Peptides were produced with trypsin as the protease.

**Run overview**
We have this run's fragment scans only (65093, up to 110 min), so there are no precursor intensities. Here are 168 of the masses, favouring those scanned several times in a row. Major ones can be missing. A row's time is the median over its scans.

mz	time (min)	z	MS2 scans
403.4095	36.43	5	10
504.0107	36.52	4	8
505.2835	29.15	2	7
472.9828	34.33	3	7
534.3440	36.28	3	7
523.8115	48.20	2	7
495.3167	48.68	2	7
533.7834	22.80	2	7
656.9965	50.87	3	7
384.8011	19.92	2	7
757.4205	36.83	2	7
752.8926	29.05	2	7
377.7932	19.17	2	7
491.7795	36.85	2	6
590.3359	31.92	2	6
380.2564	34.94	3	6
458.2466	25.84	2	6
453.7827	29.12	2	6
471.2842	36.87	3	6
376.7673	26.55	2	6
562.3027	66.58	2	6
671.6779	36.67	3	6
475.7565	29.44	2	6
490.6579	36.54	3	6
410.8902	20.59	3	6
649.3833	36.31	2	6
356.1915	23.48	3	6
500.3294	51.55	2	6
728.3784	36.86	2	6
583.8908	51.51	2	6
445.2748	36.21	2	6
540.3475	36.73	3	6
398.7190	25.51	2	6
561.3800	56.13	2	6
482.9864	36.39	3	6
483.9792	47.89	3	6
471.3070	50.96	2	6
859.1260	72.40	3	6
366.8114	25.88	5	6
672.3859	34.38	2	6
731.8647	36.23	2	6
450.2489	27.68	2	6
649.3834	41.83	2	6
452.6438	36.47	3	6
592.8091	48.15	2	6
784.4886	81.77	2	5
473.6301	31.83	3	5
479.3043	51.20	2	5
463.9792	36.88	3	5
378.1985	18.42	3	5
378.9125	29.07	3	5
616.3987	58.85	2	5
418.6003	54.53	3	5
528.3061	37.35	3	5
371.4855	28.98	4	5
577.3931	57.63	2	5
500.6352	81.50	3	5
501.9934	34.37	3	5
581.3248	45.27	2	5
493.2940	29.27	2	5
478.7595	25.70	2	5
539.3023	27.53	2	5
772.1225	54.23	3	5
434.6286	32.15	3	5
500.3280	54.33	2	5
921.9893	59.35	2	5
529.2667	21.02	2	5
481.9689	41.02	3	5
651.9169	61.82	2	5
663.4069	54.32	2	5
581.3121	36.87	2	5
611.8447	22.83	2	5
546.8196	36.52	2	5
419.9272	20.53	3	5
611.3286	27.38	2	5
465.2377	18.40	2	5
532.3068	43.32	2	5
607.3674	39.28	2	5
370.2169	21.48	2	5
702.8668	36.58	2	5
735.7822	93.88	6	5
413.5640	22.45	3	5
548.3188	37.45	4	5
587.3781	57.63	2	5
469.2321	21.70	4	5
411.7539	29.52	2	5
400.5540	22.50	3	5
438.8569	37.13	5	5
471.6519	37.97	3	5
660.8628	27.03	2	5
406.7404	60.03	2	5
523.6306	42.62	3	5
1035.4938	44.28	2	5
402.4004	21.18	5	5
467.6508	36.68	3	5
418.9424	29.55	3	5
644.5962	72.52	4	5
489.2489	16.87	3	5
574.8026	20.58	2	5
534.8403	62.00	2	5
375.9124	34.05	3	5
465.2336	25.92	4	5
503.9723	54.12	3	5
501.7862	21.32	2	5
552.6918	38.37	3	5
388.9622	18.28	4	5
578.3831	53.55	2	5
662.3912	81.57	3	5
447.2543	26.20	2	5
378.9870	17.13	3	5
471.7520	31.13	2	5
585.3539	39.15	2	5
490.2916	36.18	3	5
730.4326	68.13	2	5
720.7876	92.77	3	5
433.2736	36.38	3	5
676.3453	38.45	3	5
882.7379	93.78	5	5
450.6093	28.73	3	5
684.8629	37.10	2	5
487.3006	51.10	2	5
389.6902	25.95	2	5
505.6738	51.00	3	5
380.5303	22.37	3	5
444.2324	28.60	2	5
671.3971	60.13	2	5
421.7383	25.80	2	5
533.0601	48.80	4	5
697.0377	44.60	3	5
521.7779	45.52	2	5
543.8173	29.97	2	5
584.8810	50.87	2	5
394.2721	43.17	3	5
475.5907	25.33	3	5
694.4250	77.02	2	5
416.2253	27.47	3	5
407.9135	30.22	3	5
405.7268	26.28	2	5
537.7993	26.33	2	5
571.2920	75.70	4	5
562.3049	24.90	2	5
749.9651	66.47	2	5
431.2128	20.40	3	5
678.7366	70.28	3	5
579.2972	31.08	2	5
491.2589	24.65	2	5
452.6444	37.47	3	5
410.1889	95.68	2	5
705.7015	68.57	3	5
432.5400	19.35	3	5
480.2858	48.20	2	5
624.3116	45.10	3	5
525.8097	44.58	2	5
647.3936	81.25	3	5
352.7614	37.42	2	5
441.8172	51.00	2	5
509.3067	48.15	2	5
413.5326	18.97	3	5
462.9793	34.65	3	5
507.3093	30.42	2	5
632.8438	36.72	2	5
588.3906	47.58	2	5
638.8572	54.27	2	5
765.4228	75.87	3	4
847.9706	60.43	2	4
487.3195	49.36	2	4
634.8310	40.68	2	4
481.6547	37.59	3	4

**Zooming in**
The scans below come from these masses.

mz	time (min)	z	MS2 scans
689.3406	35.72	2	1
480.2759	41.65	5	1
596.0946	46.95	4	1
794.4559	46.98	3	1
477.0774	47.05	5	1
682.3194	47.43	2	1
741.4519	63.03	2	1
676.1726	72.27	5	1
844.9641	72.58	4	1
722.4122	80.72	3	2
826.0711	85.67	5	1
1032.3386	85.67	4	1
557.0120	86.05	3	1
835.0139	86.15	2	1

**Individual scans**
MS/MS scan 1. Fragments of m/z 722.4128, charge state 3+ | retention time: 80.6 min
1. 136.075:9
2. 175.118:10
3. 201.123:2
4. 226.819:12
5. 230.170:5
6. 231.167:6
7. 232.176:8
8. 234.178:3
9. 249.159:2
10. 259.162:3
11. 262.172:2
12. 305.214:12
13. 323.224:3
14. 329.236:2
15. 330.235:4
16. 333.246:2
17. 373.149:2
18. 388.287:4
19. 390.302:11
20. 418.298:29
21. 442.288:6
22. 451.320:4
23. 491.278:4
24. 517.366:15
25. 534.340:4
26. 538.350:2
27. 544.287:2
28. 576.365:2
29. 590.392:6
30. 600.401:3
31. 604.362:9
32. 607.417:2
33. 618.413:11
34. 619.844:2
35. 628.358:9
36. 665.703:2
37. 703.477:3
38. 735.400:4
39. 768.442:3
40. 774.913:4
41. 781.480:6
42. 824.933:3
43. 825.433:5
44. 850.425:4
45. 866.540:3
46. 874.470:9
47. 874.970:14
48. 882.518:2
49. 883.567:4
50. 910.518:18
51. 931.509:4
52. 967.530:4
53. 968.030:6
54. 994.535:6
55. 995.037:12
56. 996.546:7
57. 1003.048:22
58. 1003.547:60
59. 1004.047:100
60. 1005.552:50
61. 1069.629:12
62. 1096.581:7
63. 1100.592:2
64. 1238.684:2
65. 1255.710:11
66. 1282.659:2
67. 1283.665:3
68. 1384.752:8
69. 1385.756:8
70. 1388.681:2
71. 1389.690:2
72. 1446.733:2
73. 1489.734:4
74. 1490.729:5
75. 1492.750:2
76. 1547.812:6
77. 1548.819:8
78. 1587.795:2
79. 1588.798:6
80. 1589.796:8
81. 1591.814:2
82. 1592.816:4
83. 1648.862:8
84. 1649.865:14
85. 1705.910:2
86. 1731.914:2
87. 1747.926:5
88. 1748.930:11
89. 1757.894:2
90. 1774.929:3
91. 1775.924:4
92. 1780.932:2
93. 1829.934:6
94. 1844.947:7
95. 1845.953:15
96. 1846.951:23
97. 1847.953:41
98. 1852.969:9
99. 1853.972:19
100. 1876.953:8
Sequence: [TMTpro]-IVTYEWGEYLK[TMTpro]R [almost certain]
Fragment annotation: 418.298 = b1, 910.518 = b5, 517.366 = b2, 1649.865 = y10 13C, 874.970 = y11++ 13C, 305.214 = whole tag, 1069.629 = y6, 390.302 = a1, 618.413 = b3, 1255.710 = y7, 175.118 = y1, 628.358 = y7++, 136.075 = immonium Y, 874.470 = y11++, 1648.862 = y10, 1385.756 = y8 13C, 1384.752 = y8, 1548.819 = y9 13C, 442.288 = y4++, 590.392 = y2-NH3, 781.480 = b4, 1547.812 = y9, 1747.926 = y11, 825.433 = y10++ 13C, 883.567 = y4, 824.933 = y10++, 1283.665 = b8 13C, 703.477 = y3-NH3, 600.401 = b3-H2O, 866.540 = y4-NH3, 1282.659 = b8, 607.417 = y2, 882.518 = a5, 1238.684 = y7-NH3, 373.149 = internal-EWG, 619.844 = y7-NH3++

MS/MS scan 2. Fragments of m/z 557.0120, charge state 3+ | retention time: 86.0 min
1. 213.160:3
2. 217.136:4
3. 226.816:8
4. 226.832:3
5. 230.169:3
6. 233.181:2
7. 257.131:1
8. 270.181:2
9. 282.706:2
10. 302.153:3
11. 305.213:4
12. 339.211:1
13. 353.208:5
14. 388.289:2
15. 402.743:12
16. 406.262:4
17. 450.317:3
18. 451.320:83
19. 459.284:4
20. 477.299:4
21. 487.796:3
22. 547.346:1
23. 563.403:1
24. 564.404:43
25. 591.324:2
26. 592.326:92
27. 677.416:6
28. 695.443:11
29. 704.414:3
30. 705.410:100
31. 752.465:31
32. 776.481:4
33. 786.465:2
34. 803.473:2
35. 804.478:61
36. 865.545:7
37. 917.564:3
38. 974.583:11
Sequence: [TMTpro]-TADIVLGMIK[TMTpro] [almost certain]
Fragment annotation: 705.410 = b4, 592.326 = b3, 451.320 = y1, 804.478 = b5, 564.404 = y2, 752.465 = y4, 974.583 = b7, 695.443 = y3, 865.545 = y5, 677.416 = a4, 406.262 = b1, 305.213 = whole tag, 477.299 = b2, 776.481 = a5, 459.284 = b2-H2O, 302.153 = internal-LGM, 917.564 = b6, 213.160 = internal-IV, 270.181 = internal-VLG, 786.465 = b5-H2O, 282.706 = y2++

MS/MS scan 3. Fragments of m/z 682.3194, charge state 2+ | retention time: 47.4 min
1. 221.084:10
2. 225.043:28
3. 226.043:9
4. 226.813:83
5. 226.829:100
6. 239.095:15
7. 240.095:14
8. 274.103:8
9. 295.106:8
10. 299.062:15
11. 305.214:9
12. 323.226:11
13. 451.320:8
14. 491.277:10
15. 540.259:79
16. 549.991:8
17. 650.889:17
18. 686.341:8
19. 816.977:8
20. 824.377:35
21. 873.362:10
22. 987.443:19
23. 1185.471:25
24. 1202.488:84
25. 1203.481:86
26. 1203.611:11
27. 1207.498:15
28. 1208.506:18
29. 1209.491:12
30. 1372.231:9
Sequence: [TMTpro]-GESMDYMAR [highly likely]
Fragment annotation: 540.259 = y4, 824.377 = b5, 987.443 = b6, 491.277 = b2, 873.362 = y7, 305.214 = whole tag

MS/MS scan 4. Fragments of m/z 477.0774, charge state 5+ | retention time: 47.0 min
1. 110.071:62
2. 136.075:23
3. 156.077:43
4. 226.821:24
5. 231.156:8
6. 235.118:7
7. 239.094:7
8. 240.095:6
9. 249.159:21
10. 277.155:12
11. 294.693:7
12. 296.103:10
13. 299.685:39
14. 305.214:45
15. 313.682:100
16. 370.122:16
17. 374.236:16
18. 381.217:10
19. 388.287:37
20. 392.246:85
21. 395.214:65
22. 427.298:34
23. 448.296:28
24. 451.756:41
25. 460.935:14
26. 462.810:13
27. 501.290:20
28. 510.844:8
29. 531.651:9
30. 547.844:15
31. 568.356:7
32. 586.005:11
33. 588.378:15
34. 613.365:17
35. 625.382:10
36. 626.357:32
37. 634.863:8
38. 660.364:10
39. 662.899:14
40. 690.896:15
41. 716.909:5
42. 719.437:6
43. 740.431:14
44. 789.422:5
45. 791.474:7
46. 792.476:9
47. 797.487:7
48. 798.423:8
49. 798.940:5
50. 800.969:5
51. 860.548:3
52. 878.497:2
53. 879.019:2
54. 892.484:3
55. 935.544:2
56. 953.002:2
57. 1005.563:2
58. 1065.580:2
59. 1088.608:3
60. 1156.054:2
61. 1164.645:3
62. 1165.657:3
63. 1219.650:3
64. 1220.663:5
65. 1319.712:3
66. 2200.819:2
Sequence: [TMTpro]-SPHYIVMNDK[TMTpro]K[TMTpro]H [almost certain]
Fragment annotation: 313.682 = b3++, 392.246 = b1, 395.214 = b4++, 110.071 = immonium H, 305.214 = whole tag, 156.077 = y1, 451.756 = b5++, 626.357 = b3, 136.075 = immonium Y, 249.159 = internal-YI-CO, 501.290 = b6++, 690.896 = y6++, 588.378 = y2, 460.935 = y6+++, 740.431 = y7++, 277.155 = internal-YI, 586.005 = y9+++, 625.382 = y5++, 531.651 = y8+++, 510.844 = y3++, 568.356 = y4++, 235.118 = internal-PH, 294.693 = y2++, 789.422 = b4, 878.497 = y9++

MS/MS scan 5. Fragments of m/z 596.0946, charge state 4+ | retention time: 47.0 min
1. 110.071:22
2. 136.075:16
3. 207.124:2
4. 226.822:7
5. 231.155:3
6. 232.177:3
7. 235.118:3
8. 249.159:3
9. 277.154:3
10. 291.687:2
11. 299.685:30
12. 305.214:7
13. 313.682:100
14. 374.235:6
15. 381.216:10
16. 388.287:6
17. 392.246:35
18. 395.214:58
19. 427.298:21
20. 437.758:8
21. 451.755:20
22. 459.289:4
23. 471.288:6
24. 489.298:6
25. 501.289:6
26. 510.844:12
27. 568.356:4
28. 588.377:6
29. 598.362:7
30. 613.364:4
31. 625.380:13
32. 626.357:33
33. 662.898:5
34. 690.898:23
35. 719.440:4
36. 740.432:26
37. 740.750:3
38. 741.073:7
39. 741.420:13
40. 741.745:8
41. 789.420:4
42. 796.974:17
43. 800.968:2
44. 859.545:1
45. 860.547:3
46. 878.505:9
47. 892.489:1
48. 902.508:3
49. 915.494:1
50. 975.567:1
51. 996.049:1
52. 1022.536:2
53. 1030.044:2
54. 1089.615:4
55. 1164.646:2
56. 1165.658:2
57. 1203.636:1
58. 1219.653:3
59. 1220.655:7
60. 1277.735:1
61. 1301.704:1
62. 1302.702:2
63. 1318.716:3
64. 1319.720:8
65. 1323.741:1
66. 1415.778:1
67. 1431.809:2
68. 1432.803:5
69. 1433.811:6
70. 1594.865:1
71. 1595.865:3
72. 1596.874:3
The same neutral mass as scan 4, at another charge and at about the same time. Recurring here: that scan's b6++, y2, y3++, y4++, y5++, y6++, y7++ and y9++.
Sequence: [TMTpro]-SPHYIVMNDK[TMTpro]K[TMTpro]H [almost certain]
Fragment annotation: 313.682 = b3++, 395.214 = b4++, 392.246 = b1, 626.357 = b3, 740.432 = y7++, 690.898 = y6++, 110.071 = immonium H, 451.755 = b5++, 796.974 = y8++, 136.075 = immonium Y, 625.380 = y5++, 510.844 = y3++, 878.505 = y9++, 598.362 = a3, 305.214 = whole tag, 489.298 = b2, 588.377 = y2, 471.288 = b2-H2O, 501.289 = b6++, 789.420 = b4, 568.356 = y4++, 277.154 = internal-YI, 249.159 = internal-YI-CO, 235.118 = internal-PH, 902.508 = b5, 207.124 = internal-PH-CO

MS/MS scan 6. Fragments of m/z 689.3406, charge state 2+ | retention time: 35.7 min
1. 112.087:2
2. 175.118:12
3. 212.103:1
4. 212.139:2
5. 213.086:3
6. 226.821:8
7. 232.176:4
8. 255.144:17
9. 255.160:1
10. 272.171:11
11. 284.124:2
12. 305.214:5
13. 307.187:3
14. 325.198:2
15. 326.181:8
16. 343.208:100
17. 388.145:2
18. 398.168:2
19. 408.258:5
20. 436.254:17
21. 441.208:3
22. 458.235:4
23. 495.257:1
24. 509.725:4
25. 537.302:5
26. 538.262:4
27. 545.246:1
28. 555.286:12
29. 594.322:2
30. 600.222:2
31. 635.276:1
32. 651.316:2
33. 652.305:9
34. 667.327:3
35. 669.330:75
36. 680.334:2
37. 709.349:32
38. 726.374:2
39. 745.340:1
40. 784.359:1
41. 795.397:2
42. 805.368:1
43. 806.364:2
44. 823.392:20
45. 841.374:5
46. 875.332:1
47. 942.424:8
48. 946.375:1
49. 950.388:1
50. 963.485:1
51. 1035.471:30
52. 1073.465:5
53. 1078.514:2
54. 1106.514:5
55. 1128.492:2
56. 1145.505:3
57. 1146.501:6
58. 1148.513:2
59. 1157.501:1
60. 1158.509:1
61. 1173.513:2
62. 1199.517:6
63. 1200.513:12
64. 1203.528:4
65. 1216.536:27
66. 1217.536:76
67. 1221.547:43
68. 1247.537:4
Sequence: [TMTpro]-MTGDNPDAPR [almost certain]
Fragment annotation: 343.208 = y3, 669.330 = y6, 709.349 = b4, 1035.471 = b7, 823.392 = b5, 436.254 = b1, 255.144 = y2-NH3, 555.286 = y5, 175.118 = y1, 272.171 = y2, 652.305 = y6-NH3, 942.424 = y9, 326.181 = y3-NH3, 408.258 = a1, 305.214 = whole tag, 1106.514 = b8, 537.302 = b2, 841.374 = y8, 458.235 = y4, 538.262 = y5-NH3, 213.086 = internal-PD, 441.208 = y4-NH3, 795.397 = a5, 806.364 = b5-NH3, 680.334 = parent-H2O++, 325.198 = y3-H2O, 388.145 = internal-TGDN, 594.322 = b3, 112.087 = immonium R-NH3, 284.124 = internal-PDA, 651.316 = y6-H2O, 1078.514 = a8, 398.168 = internal-NPDA, 212.103 = internal-NP, 784.359 = y7

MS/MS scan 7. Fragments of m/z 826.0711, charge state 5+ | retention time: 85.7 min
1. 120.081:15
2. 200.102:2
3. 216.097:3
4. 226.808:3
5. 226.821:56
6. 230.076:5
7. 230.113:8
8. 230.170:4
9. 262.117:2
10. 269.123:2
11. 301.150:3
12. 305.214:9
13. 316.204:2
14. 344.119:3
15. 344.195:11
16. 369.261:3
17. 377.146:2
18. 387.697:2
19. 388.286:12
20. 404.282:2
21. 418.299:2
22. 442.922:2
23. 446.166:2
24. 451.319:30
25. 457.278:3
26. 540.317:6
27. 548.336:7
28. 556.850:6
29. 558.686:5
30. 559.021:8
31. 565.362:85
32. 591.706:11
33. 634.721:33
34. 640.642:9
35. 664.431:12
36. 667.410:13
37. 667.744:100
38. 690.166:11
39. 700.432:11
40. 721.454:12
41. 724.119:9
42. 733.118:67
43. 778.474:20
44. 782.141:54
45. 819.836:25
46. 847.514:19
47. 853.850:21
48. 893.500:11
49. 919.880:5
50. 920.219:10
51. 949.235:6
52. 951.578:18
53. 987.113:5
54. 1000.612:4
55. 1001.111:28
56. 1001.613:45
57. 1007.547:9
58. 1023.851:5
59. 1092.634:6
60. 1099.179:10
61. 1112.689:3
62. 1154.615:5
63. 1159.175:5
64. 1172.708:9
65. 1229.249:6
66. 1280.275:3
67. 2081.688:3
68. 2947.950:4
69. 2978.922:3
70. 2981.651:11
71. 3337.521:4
Sequence: [TMTpro]-K[TMTpro]IFDEK[TMTpro]VEVPVFLTQASQFNDGGVNK[TMTpro] [almost certain]
Fragment annotation: 667.744 = b9+++, 565.362 = y2, 733.118 = b11+++, 782.141 = b12+++, 1001.613 = b9++ 13C, 634.721 = b8+++, 451.319 = y1, 1001.111 = b9++, 819.836 = b13+++, 778.474 = y5, 951.578 = b8++, 120.081 = immonium F, 664.431 = y3, 721.454 = y4, 344.195 = internal-PVF, 893.500 = y6, 591.706 = b7+++, 920.219 = b16+++ 13C, 1099.179 = b11++, 305.214 = whole tag, 1172.708 = b12++, 1007.547 = y7, 559.021 = b6+++ 13C, 230.113 = internal-TQ, 548.336 = y2-NH3, 1229.249 = b13++, 556.850 = b4++, 230.076 = internal-ND, 919.880 = b16+++, 558.686 = b6+++, 1154.615 = y8, 216.097 = internal-SQ, 344.119 = internal-NDGG, 369.261 = b1++, 301.150 = internal-TQA, 1112.689 = b4, 457.278 = internal-PVFL, 377.146 = internal-FND, 200.102 = internal-QA, 262.117 = internal-FN

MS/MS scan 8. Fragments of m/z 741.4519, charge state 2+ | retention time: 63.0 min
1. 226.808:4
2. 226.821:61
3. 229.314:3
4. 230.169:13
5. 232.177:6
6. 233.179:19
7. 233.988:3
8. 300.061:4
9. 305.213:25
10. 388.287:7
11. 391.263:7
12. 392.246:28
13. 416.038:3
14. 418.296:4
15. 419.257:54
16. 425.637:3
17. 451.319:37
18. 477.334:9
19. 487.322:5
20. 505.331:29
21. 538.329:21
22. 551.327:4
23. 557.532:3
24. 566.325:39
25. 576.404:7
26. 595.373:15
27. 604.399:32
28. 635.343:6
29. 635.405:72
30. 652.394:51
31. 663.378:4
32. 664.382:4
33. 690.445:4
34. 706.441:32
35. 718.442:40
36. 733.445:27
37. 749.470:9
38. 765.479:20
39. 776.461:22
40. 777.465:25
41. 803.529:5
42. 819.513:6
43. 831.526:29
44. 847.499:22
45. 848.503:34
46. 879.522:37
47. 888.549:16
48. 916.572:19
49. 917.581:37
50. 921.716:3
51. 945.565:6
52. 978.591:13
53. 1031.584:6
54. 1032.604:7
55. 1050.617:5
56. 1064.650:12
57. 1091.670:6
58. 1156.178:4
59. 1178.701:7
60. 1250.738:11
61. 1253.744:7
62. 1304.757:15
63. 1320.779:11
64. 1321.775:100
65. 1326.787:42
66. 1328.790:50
Sequence: [TMTpro]-NFPIAPSK[TMTpro] [almost certain]
Fragment annotation: 635.405 = y3, 419.257 = b1, 566.325 = b2, 451.319 = y1, 706.441 = y4, 305.213 = whole tag, 847.499 = b5, 776.461 = b4, 538.329 = a2, 916.572 = y6, 391.263 = a1, 1031.584 = b7, 663.378 = b3

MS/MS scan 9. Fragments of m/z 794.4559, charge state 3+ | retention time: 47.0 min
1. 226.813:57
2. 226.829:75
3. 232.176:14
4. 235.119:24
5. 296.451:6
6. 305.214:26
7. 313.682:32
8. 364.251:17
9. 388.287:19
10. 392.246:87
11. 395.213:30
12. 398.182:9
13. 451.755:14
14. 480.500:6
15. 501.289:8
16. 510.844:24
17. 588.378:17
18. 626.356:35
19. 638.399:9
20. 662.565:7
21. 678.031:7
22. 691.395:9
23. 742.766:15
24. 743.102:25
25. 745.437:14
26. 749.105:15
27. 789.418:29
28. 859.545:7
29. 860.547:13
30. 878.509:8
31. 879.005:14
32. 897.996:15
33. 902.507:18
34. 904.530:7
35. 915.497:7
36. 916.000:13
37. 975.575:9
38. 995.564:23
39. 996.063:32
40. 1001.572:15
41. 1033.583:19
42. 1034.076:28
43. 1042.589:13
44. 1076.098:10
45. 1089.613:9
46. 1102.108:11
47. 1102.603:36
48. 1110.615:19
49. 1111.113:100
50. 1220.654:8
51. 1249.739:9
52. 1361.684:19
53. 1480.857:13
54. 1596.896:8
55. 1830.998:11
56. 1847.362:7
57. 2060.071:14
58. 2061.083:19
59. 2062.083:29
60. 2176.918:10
The same neutral mass as scan 5, at another charge and at about the same time. The peaks in common include scan 5's b4, b4++, b5, b5++, b6++, y2, y3++ and y9++.
Sequence: [TMTpro]-SPHYIVMNDK[TMTpro]K[TMTpro]H [almost certain]
Fragment annotation: 392.246 = b1, 626.356 = b3, 313.682 = b3++, 996.063 = y11++ 13C, 395.213 = b4++, 789.418 = b4, 305.214 = whole tag, 510.844 = y3++, 995.564 = y11++, 1361.684 = b9, 902.507 = b5, 588.378 = y2, 364.251 = a1, 1001.572 = b6, 451.755 = b5++, 879.005 = y9++ 13C, 398.182 = internal-PHY, 1249.739 = y5, 878.509 = y9++, 501.289 = b6++

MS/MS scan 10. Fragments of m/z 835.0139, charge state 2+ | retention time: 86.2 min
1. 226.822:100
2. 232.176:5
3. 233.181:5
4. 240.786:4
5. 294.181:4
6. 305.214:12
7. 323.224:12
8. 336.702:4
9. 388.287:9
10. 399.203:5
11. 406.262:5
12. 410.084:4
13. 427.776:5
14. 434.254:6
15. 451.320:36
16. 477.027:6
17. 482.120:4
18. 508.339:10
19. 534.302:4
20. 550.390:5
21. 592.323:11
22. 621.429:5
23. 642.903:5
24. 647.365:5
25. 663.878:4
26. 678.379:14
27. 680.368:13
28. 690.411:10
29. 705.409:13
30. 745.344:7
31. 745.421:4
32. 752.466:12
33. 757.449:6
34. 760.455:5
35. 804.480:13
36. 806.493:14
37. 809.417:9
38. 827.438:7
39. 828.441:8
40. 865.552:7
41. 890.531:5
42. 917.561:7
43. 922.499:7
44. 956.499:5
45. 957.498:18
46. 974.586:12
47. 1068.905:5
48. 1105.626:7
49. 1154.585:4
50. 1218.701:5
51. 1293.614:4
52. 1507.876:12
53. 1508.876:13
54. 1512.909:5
Same neutral mass as scan 2, at another charge and at about the same time. Recurring here: that scan's b3, b4, b5, b6, b7, y1, y4 and y5.
Sequence: [TMTpro]-TADIVLGMIK[TMTpro] [almost certain]
Fragment annotation: 451.320 = y1, 804.480 = b5, 705.409 = b4, 974.586 = b7, 305.214 = whole tag, 752.466 = y4, 592.323 = b3, 1105.626 = b8, 917.561 = b6, 865.552 = y5, 1218.701 = b9, 406.262 = b1

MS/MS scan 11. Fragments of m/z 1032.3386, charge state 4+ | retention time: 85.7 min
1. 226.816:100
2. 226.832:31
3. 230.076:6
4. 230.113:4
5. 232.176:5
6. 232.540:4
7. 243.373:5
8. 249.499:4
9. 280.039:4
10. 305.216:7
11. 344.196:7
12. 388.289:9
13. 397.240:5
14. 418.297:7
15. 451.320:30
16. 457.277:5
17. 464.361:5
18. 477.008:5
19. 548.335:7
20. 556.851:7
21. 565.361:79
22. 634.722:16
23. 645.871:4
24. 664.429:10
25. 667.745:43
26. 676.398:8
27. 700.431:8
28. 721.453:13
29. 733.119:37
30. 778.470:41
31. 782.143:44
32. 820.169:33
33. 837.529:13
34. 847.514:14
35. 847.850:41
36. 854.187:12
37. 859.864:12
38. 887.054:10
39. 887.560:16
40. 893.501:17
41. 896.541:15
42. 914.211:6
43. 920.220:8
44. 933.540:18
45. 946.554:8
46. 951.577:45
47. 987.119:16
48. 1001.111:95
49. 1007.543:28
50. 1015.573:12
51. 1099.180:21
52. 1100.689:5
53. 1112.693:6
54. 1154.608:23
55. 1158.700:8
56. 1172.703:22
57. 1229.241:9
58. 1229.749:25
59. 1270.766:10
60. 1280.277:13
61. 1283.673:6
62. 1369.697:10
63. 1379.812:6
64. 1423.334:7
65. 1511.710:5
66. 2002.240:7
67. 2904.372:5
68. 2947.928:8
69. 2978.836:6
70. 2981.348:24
Same neutral mass as scan 7, at another charge and at about the same time. Recurring here: that scan's y1, y2, y3, y4, y5, y6, y7 and y8.
Sequence: [TMTpro]-K[TMTpro]IFDEK[TMTpro]VEVPVFLTQASQFNDGGVNK[TMTpro] [almost certain]
Fragment annotation: 1001.111 = b9++, 565.361 = y2, 951.577 = b8++, 782.143 = b12+++, 667.745 = b9+++, 778.470 = y5, 733.119 = b11+++, 451.320 = y1, 1007.543 = y7, 1229.749 = b13++ 13C, 1154.608 = y8, 1172.703 = b12++, 1099.180 = b11++, 893.501 = y6, 634.722 = b8+++, 887.560 = b7++ 13C, 721.453 = y4, 837.529 = b6++, 664.429 = y3, 887.054 = b7++, 1270.766 = b14-H2O++, 1369.697 = y10, 1229.241 = b13++, 556.851 = b4++, 548.335 = y2-NH3, 305.216 = whole tag, 344.196 = internal-PVF, 230.076 = internal-ND, 1112.693 = b4, 457.277 = internal-PVFL, 230.113 = internal-TQ

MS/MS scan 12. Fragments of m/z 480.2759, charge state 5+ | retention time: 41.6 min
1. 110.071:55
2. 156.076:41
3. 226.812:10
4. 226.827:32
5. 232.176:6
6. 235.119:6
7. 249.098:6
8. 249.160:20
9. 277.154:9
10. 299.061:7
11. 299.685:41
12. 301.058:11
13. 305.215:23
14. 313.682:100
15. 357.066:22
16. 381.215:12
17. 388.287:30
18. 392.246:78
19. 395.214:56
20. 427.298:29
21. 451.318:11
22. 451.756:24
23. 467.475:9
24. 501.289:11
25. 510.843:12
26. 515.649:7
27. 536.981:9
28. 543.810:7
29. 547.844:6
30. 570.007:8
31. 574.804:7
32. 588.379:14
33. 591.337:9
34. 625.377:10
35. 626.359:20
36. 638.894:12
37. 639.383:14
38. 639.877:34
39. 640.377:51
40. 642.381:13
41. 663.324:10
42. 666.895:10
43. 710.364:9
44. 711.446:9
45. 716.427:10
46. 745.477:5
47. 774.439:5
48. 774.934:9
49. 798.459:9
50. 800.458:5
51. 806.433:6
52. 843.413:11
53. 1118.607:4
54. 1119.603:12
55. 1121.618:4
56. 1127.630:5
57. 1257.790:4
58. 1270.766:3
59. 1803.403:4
Relative to scan 4, the neutral mass is about 15.99 Da heavier. Shared peaks include scan 4's b3++, b4++, b5++, b6++, y1, y2, y3++ and y5++. Moved by the same mass, divided by the ion's charge: scan 4's y8+++ to 536.981, y9+++ to 591.337.
Sequence: [TMTpro]-SPHYIVM[Oxidation]NDK[TMTpro]K[TMTpro]H [almost certain]
Fragment annotation: 313.682 = b3++, 392.246 = b1, 395.214 = b4++, 110.071 = immonium H, 156.076 = y1, 451.756 = b5++, 305.215 = whole tag, 626.359 = b3, 249.160 = internal-YI-CO, 588.379 = y2, 510.843 = y3++, 501.289 = b6++, 625.377 = y5++, 467.475 = parent-CH4SO^5, 591.337 = y9+++, 536.981 = y8+++, 277.154 = internal-YI, 574.804 = b7++, 235.119 = internal-PH

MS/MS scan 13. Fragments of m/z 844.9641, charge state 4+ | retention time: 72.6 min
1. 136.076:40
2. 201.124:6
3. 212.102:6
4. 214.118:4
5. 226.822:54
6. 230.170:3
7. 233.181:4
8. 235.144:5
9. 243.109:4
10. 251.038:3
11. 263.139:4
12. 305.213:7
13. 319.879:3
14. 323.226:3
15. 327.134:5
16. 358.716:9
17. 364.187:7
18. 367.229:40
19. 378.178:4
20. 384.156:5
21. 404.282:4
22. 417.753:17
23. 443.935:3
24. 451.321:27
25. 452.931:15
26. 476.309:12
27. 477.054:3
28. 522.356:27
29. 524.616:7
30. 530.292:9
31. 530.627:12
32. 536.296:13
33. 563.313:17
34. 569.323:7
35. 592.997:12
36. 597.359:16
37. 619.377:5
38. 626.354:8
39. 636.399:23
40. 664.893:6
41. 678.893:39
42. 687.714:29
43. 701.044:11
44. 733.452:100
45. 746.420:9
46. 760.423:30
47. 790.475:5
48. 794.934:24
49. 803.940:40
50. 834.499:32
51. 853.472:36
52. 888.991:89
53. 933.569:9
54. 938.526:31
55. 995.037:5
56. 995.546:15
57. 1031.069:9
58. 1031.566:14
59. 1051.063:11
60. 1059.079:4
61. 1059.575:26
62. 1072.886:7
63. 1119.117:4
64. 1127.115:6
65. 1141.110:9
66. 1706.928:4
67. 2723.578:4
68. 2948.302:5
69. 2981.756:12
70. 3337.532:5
Sequence: [TMTpro]-VK[TMTpro]DQNYYSVAVNAGYYVTPNAK[TMTpro] [almost certain]
Fragment annotation: 733.452 = y4, 888.991 = b10++, 803.940 = b8++, 136.076 = immonium Y, 367.229 = y4++, 678.893 = b6++, 853.472 = b9++, 834.499 = y5, 938.526 = b11++, 760.423 = b7++, 451.321 = y1, 522.356 = y2, 1059.575 = b14++, 794.934 = b8-H2O++, 636.399 = y3, 417.753 = y5++, 597.359 = b5++, 995.546 = b12++, 1031.566 = b13++ 13C, 476.309 = b3++, 1051.063 = b14-NH3++, 933.569 = y6, 1031.069 = b13++, 358.716 = y4-NH3++, 1141.110 = b15++, 364.187 = internal-YVT, 305.213 = whole tag, 201.124 = internal-VT, 212.102 = internal-PN, 327.134 = internal-YY, 235.144 = internal-YV-CO, 384.156 = internal-GYY, 619.377 = y3-NH3, 263.139 = internal-YV, 243.109 = internal-QN, 404.282 = b1, 214.118 = internal-VN

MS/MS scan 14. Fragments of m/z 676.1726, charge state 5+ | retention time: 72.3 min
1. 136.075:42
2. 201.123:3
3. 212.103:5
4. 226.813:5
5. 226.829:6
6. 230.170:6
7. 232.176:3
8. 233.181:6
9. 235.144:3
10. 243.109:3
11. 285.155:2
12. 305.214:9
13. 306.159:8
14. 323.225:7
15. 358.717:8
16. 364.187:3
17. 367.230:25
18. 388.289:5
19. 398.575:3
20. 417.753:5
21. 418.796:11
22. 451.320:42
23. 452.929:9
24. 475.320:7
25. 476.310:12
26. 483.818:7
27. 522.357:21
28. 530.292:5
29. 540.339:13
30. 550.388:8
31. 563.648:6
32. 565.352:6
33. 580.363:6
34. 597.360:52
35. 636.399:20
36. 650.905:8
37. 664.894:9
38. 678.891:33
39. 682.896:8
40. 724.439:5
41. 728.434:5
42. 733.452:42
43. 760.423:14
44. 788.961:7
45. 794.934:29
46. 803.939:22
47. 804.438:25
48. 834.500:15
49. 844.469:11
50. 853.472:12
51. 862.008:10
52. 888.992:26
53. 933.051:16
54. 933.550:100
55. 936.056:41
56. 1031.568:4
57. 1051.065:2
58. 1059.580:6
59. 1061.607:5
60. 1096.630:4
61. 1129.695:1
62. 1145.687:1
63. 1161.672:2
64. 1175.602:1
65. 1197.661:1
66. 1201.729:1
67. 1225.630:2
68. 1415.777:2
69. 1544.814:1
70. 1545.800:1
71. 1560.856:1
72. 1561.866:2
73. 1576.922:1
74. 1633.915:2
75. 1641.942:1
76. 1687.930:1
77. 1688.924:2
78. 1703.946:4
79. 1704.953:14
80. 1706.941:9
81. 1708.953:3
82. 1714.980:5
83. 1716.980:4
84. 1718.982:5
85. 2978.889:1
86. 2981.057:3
Same neutral mass as scan 13, in a different charge state and at about the same time. Shared peaks include that scan's b14++, y1, y2, y3, y4, y4++, y5 and y5++.
Sequence: [TMTpro]-VK[TMTpro]DQNYYSVAVNAGYYVTPNAK[TMTpro] [almost certain]
Fragment annotation: 597.360 = b5++, 733.452 = y4, 451.320 = y1, 136.075 = immonium Y, 678.891 = b6++, 794.934 = b8-H2O++, 888.992 = b10++, 367.230 = y4++, 804.438 = b8++ 13C, 803.939 = b8++, 522.357 = y2, 636.399 = y3, 834.500 = y5, 760.423 = b7++, 540.339 = b4++, 476.310 = b3++, 853.472 = b9++, 844.469 = b9-H2O++, 418.796 = b2++, 305.214 = whole tag, 358.717 = y4-NH3++, 1059.580 = b14++, 417.753 = y5++, 212.103 = internal-PN, 1096.630 = y7, 243.109 = internal-QN, 201.123 = internal-VT, 364.187 = internal-YVT, 285.155 = internal-AVN, 1051.065 = b14-NH3++, 1688.924 = b9-NH3, 1687.930 = b9-H2O

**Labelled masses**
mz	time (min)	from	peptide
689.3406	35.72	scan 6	[TMTpro]-MTGDNPDAPR
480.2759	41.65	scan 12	[TMTpro]-SPHYIVM[Oxidation]NDK[TMTpro]K[TMTpro]H
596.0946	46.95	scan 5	[TMTpro]-SPHYIVMNDK[TMTpro]K[TMTpro]H
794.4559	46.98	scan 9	[TMTpro]-SPHYIVMNDK[TMTpro]K[TMTpro]H
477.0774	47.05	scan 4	[TMTpro]-SPHYIVMNDK[TMTpro]K[TMTpro]H
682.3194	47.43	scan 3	[TMTpro]-GESMDYMAR
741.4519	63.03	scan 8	[TMTpro]-NFPIAPSK[TMTpro]
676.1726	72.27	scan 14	[TMTpro]-VK[TMTpro]DQNYYSVAVNAGYYVTPNAK[TMTpro]
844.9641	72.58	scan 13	[TMTpro]-VK[TMTpro]DQNYYSVAVNAGYYVTPNAK[TMTpro]
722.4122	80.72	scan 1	[TMTpro]-IVTYEWGEYLK[TMTpro]R
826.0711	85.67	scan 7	[TMTpro]-K[TMTpro]IFDEK[TMTpro]VEVPVFLTQASQFNDGGVNK[TMTpro]
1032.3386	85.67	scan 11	[TMTpro]-K[TMTpro]IFDEK[TMTpro]VEVPVFLTQASQFNDGGVNK[TMTpro]
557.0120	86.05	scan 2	[TMTpro]-TADIVLGMIK[TMTpro]
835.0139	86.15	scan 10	[TMTpro]-TADIVLGMIK[TMTpro]